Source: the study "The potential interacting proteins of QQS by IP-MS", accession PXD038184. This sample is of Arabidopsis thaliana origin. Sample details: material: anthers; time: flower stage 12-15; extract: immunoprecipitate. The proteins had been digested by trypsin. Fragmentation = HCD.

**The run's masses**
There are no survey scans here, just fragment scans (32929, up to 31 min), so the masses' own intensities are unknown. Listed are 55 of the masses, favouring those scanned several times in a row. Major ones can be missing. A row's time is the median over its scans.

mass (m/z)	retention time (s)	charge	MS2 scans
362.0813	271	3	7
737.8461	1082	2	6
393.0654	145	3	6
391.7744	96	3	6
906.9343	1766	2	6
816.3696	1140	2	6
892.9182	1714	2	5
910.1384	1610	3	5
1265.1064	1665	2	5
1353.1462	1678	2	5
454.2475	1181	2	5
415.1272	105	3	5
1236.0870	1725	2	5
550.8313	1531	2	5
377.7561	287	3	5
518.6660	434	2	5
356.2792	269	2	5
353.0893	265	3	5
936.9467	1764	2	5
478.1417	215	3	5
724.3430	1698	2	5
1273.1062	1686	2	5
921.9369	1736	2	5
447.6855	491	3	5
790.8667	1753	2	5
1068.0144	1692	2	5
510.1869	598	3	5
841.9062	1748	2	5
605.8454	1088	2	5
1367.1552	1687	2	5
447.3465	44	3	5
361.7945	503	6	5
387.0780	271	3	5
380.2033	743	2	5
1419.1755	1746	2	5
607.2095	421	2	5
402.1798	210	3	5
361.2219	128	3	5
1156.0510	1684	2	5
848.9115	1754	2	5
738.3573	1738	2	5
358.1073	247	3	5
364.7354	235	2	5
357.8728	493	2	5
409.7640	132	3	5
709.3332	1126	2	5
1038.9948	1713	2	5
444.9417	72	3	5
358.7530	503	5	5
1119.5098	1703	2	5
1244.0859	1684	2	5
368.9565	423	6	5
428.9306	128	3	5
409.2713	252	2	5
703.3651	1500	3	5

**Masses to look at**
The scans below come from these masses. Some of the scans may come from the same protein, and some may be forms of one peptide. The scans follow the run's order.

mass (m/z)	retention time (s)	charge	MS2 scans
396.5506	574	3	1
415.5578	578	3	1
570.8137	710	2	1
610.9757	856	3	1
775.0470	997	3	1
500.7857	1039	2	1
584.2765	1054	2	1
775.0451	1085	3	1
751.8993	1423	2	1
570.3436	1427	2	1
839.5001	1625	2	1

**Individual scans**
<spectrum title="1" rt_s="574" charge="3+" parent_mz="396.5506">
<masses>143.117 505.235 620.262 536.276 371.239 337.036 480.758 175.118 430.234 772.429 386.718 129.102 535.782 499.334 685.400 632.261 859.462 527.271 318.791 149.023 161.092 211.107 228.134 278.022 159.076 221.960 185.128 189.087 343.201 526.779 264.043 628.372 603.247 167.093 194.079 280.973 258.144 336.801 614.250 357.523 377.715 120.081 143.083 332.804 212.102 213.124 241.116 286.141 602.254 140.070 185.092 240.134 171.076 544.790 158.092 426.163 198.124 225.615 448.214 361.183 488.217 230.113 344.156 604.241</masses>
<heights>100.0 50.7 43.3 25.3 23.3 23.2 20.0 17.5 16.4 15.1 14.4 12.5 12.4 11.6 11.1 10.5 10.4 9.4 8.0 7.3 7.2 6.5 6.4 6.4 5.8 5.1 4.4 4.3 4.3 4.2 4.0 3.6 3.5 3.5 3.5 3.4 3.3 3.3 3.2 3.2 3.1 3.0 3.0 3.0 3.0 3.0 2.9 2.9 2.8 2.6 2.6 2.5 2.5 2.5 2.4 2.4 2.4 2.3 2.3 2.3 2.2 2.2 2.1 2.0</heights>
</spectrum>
Leading candidate: VQTSSGEKPVR (0.99)
Interpreted peaks:
y1-NH3 158.092
y1 175.118
b2-NH3 211.107
b2 228.134
y6^2+ 343.201
y3 371.239
y7-H2O^2+ 377.715
y7^2+ 386.718
y8^2+ 430.234
y9^2+ 480.758
y4 499.334
y10-H2O^2+ 535.782
y10-NH3^2+ 536.276
y10^2+ 544.790
y5 628.372
y6 685.400
y7 772.429
y8 859.462

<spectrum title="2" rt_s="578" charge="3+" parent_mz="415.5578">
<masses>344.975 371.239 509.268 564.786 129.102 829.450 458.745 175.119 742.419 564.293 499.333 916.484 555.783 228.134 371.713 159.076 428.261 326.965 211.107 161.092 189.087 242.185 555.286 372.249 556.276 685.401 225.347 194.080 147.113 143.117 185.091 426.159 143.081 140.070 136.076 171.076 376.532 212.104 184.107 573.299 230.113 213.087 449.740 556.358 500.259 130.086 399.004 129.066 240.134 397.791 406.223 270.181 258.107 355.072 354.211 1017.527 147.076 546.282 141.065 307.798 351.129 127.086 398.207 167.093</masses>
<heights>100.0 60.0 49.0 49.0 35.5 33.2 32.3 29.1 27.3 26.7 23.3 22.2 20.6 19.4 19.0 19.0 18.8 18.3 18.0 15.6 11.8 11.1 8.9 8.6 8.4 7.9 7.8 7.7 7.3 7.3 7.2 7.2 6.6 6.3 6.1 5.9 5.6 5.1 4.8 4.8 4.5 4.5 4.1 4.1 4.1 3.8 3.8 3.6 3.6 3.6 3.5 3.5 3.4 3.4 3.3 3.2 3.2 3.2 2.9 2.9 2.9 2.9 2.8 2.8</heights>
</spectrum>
Against scan 1, this peptide measures about 57.02 Da heavier. Shared peaks include that scan's b2, y1, y3 and y4. Moved by the same mass, divided by the ion's charge: that scan's y5 to 685.401, y6 to 742.419, y6^2+ to 371.713, y7 to 829.450, y8 to 916.484.
Leading candidate: VQTSSGE[+57.0215]KPVR (0.70)
Interpreted peaks:
internal TS-CO 161.092
internal TS-H2O 171.076
y1 175.119
internal TS 189.087
b2-NH3 211.107
internal QT-H2O 212.104
b2 228.134
internal QT 230.113
y3-NH3 354.211
y3 371.239
y6^2+ 371.713
b4-H2O 398.207
y7-H2O^2+ 406.223
y8-H2O^2+ 449.740
y8^2+ 458.745
y4 499.333
y9-H2O^2+ 500.259
y9^2+ 509.268
y10-H2O^2+ 564.293
y10-NH3^2+ 564.786
y10^2+ 573.299
y5 685.401
y6 742.419
y7 829.450
y8 916.484
y9 1017.527

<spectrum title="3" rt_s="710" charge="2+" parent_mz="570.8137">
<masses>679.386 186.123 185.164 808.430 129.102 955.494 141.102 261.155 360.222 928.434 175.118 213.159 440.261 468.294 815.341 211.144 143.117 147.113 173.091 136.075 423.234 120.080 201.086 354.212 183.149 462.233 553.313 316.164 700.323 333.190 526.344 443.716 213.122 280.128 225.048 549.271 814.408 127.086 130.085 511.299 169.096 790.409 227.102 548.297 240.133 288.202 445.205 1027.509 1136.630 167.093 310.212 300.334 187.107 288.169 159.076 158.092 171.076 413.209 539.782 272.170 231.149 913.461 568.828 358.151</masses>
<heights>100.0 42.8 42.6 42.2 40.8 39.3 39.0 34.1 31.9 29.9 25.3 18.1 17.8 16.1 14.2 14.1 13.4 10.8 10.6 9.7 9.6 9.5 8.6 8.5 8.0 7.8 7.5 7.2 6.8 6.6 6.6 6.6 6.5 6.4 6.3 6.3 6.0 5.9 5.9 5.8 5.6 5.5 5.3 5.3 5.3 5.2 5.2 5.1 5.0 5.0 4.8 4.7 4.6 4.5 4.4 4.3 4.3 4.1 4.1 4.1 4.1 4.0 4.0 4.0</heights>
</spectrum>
Leading candidate: [+57.0215]-KFEPAAPPAR (0.85); alternatively K[+57.0215]FEPAAPPAR (0.05)
Interpreted peaks (top candidate):
Imm-F 120.080
y1-NH3 158.092
y1 175.118
b1 186.123
internal PAA 240.133
b2-NH3 316.164
b2 333.190
y4-NH3 423.234
y4 440.261
b3-NH3 445.205
b3 462.233
y5 511.299
y7 679.386
y8 808.430
y9 955.494

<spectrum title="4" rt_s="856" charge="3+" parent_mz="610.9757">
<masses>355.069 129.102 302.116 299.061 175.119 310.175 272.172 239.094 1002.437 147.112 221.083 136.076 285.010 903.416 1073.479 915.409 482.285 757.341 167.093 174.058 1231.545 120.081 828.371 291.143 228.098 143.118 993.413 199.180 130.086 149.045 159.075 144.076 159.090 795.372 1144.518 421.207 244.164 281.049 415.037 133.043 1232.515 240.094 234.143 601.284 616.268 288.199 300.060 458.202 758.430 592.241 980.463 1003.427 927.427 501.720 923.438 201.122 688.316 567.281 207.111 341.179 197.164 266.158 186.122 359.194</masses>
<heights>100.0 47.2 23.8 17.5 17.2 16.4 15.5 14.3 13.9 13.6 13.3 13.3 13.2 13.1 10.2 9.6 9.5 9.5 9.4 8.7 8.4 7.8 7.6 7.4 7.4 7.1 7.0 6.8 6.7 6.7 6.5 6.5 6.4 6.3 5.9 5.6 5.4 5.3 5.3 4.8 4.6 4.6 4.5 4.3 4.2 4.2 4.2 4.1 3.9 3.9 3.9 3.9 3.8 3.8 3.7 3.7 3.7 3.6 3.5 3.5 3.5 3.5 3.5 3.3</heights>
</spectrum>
Leading candidate: KLSSALSAASSAC[+57.0215]DH[+57.0215]IR (0.85)
Interpreted peaks:
Imm-C(cam) 133.043
y1 175.119
y2 288.199
y7^2+ 458.202
y3 482.285
y8^2+ 501.720
y11^2+ 616.268
y5 757.341
b8 758.430
y15^2+ 795.372
y6 828.371
y7 915.409
y8 1002.437
y9 1073.479
y10 1144.518
y11 1231.545

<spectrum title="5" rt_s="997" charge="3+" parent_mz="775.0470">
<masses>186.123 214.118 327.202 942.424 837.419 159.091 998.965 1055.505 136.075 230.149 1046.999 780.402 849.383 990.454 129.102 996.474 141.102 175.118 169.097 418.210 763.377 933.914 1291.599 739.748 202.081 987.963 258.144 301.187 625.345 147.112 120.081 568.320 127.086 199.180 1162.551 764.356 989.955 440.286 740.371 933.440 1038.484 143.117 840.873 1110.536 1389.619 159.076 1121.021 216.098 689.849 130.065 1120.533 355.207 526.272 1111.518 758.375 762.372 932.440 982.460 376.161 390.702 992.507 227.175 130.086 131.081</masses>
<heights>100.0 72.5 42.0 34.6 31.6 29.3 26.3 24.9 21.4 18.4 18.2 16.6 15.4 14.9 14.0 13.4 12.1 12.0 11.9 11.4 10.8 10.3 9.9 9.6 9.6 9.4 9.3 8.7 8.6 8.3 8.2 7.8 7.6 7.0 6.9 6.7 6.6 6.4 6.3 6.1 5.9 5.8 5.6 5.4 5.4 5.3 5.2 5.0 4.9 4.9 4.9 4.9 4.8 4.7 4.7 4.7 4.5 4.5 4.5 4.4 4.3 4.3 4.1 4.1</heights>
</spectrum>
Leading candidate: NVIIWGNHSSSQYPDVNH[+57.0215]AK (0.35); alternatively NVIIWGNHSSSQYPD[+57.0215]VNHAK (0.30)
Interpreted peaks (top candidate):
y1-H2O 129.102
y1-NH3 130.086
Imm-Y 136.075
y1 147.112
Imm-W 159.091
a2 186.123
internal II-CO 199.180
b2 214.118
internal SQ 216.098
internal II 227.175
b3 327.202
b4 440.286
y4 526.272
y5 625.345
y6 740.371
b7-NH3 780.402
y7 837.419
y15-NH3^2+ 840.873
y15^2+ 849.383
y16-NH3^2+ 933.914
y16^2+ 942.424
y17-H2O^2+ 989.955
y17-NH3^2+ 990.454
y17^2+ 998.965
y18-NH3^2+ 1046.999
y18^2+ 1055.505
y9-H2O 1110.536
y9-NH3 1111.518

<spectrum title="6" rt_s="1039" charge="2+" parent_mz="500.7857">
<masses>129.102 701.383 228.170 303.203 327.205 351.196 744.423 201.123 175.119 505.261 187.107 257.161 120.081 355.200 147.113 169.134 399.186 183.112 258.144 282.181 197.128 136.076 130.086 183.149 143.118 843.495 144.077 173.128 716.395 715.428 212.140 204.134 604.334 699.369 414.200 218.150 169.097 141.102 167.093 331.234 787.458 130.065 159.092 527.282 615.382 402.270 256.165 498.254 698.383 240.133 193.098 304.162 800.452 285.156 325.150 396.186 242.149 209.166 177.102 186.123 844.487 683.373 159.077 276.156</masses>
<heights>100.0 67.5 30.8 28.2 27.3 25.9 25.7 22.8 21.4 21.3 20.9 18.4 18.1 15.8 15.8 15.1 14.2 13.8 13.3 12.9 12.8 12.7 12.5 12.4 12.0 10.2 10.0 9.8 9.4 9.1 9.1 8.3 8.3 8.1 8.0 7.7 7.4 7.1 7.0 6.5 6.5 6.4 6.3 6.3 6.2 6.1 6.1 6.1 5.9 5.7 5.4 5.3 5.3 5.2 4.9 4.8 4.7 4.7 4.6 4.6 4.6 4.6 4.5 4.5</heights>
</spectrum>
Leading candidate: no reliable match

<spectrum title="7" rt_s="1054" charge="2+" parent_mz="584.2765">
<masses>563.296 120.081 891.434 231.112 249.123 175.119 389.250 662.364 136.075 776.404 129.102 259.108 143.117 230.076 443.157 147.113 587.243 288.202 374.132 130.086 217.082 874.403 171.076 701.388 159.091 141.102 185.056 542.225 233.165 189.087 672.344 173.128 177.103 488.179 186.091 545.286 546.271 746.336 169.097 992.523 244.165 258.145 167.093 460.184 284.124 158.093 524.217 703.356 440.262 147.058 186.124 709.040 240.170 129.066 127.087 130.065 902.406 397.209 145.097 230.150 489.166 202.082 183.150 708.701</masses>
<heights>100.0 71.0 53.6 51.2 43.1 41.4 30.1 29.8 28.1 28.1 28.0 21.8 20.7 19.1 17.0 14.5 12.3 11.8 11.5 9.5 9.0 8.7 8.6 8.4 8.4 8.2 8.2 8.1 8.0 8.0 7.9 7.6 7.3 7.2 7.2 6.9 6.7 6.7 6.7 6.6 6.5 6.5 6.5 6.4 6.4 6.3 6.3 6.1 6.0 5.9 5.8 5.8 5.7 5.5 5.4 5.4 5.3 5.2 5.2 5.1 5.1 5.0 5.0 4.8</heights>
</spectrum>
Leading candidate: EFDNVC[+71.0371]TLR (0.90)
Interpreted peaks:
Imm-F 120.081
y1-NH3 158.093
y1 175.119
internal DN-CO 202.082
internal DN 230.076
a2 249.123
b2-H2O 259.108
y2 288.202
b3-H2O 374.132
y3 389.250
b4-H2O 488.179
y4-H2O 545.286
y4-NH3 546.271
y4 563.296
b5-H2O 587.243
y5 662.364
y6 776.404
y7-NH3 874.403
y7 891.434

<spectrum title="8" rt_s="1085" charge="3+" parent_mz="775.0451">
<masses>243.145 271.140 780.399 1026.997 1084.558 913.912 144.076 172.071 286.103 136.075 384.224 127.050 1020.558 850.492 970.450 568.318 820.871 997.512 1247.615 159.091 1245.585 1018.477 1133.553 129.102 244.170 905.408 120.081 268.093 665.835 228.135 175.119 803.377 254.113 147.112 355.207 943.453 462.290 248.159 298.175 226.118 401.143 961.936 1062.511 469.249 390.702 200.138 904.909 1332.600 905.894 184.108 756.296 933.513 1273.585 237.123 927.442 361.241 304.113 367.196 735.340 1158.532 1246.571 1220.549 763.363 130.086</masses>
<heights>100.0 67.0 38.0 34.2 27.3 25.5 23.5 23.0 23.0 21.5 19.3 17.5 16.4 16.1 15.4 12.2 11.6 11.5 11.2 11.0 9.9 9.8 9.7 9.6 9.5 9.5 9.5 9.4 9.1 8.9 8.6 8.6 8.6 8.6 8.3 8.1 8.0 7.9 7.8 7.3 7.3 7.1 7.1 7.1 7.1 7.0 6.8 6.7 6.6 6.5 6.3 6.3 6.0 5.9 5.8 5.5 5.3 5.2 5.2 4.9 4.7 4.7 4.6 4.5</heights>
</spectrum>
Leading candidate: [+57.0215]-NVIIWGNHSSSQYPDVNHAK (0.85)
Interpreted peaks:
y1-H2O 129.102
y1-NH3 130.086
Imm-Y 136.075
a1 144.076
y1 147.112
Imm-W 159.091
b1 172.071
y2-H2O 200.138
a2 243.145
b2-NH3 254.113
b2 271.140
y3 355.207
b3-NH3 367.196
b3 384.224
y7^2+ 390.702
y4 469.249
y5 568.318
y13^2+ 735.340
y7-NH3 763.363
y7 780.399
y15^2+ 820.871
y16-H2O^2+ 904.909
y16-NH3^2+ 905.408
y16^2+ 913.912
y8 943.453
y17-NH3^2+ 961.936
y17^2+ 970.450
y18-NH3^2+ 1018.477
y18^2+ 1026.997
y11 1245.585
y12 1332.600

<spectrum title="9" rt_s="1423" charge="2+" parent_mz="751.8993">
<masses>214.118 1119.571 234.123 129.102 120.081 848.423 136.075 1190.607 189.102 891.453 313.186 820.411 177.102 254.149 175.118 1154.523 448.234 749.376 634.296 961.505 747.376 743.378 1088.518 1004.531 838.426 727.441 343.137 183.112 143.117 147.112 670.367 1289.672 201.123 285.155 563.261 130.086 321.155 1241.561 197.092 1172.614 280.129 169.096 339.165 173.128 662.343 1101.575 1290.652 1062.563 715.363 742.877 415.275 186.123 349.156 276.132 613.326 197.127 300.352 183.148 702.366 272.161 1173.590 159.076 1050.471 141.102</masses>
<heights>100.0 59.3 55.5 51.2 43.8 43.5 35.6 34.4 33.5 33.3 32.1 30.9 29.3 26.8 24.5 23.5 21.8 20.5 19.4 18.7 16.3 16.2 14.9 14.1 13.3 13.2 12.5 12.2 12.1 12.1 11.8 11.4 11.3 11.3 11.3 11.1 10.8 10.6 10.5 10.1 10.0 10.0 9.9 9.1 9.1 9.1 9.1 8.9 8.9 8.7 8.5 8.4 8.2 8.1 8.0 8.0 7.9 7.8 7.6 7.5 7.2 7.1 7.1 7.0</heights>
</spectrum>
Leading candidate: VNVAGTLTLADVC[+71.0371]R (0.75)
Interpreted peaks:
y1 175.118
a2 186.123
b2-NH3 197.092
b2 214.118
internal GTL-H2O 254.149
internal GTL 272.161
internal NVA 285.155
b3 313.186
y3 448.234
y4 563.261
y5 634.296
y13^2+ 702.366
prec-NH3^2+ 743.378
y6 747.376
y7 848.423
y8 961.505
y9 1062.563
y10-H2O 1101.575
y10 1119.571
y11-H2O 1172.614
y11-NH3 1173.590
y11 1190.607
y12 1289.672

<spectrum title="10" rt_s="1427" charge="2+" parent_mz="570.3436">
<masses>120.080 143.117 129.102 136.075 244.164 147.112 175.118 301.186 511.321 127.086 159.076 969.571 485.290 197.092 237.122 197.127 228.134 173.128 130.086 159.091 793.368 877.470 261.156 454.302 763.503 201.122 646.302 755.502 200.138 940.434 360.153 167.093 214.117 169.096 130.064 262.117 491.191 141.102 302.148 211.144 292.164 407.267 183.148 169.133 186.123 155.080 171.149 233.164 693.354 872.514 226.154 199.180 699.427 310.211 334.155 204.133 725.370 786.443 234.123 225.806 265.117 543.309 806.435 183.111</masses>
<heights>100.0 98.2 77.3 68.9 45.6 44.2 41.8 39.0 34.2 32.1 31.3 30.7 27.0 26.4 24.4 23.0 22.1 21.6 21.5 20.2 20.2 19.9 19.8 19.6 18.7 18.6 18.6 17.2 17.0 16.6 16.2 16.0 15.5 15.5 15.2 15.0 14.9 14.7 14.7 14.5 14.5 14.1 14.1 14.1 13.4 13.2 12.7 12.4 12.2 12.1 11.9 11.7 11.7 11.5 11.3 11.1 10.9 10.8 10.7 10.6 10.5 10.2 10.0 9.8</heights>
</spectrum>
Leading candidate: [+57.0215]-IPGIQSLINK (0.40)
Interpreted peaks:
y1-H2O 129.102
y1-NH3 130.086
a1 143.117
y1 147.112
y2 261.156
y9^2+ 485.290
y8 872.514
y9 969.571

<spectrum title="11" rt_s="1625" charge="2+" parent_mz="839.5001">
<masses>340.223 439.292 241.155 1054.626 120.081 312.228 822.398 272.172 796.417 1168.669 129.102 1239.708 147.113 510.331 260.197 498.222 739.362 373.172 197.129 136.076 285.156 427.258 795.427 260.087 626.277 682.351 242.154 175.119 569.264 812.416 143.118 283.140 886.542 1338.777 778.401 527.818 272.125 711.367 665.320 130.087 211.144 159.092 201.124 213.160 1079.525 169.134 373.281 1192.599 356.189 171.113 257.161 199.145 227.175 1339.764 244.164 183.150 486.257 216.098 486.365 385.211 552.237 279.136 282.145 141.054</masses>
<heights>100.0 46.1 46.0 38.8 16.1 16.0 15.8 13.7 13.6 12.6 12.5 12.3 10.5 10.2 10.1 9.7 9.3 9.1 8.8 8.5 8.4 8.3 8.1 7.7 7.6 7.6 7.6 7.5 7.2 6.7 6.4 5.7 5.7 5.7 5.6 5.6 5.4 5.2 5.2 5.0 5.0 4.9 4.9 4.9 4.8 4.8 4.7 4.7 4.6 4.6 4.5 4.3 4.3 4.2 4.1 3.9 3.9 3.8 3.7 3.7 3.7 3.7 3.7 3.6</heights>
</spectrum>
Leading candidate: [+27.9949]-VLVVANPANTNALILK (0.90)
Interpreted peaks:
y1-H2O 129.102
y1-NH3 130.087
internal VA-CO 143.118
y1 147.113
internal VA 171.113
internal VV 199.145
a2 213.160
internal NT 216.098
internal LI 227.175
b2 241.155
y2 260.197
internal ANP 283.140
internal VAN 285.156
a3 312.228
b3 340.223
y3 373.281
b4 439.292
y4 486.365
b5 510.331
y10^2+ 527.818
y8 886.542
y10 1054.626
y11 1168.669
y12 1239.708
y13 1338.777

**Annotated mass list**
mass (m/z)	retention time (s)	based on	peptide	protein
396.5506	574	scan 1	VQTSSGEKPVR	MDH1
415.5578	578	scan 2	VQTSSGE[+57.0215]KPVR (uncertain)	MDH1, if the peptide is right
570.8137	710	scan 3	[+57.0215]-KFEPAAPPAR (site uncertain)	RPT2A (or a close relative)
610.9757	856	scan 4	KLSSALSAASSAC[+57.0215]DH[+57.0215]IR	MDH1 (or a close relative)
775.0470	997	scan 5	NVIIWGNHSSSQYPDVNH[+57.0215]AK (only a guess)	MDH1, if the peptide is right
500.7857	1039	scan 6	not assigned	-
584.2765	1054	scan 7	EFDNVC[+71.0371]TLR	RHM3 (or a close relative)
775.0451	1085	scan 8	[+57.0215]-NVIIWGNHSSSQYPDVNHAK	MDH1
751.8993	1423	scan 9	VNVAGTLTLADVC[+71.0371]R (uncertain)	RHM3 (or a close relative), if the peptide is right
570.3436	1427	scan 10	[+57.0215]-IPGIQSLINK (only a guess)	DRP1A, if the peptide is right
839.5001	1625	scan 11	[+27.9949]-VLVVANPANTNALILK	MDH1 (or a close relative)

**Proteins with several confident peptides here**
- Scans 1, 4, 8 and 11: 4 peptides of Malate dehydrogenase 1, cytoplasmic (MDH1, P93819). These scans cover residues 127-142, 181-211 and 240-256 of its 332 residues. 2 of the peptides could also come from a close relative. Scans 2 and 5 may belong here too.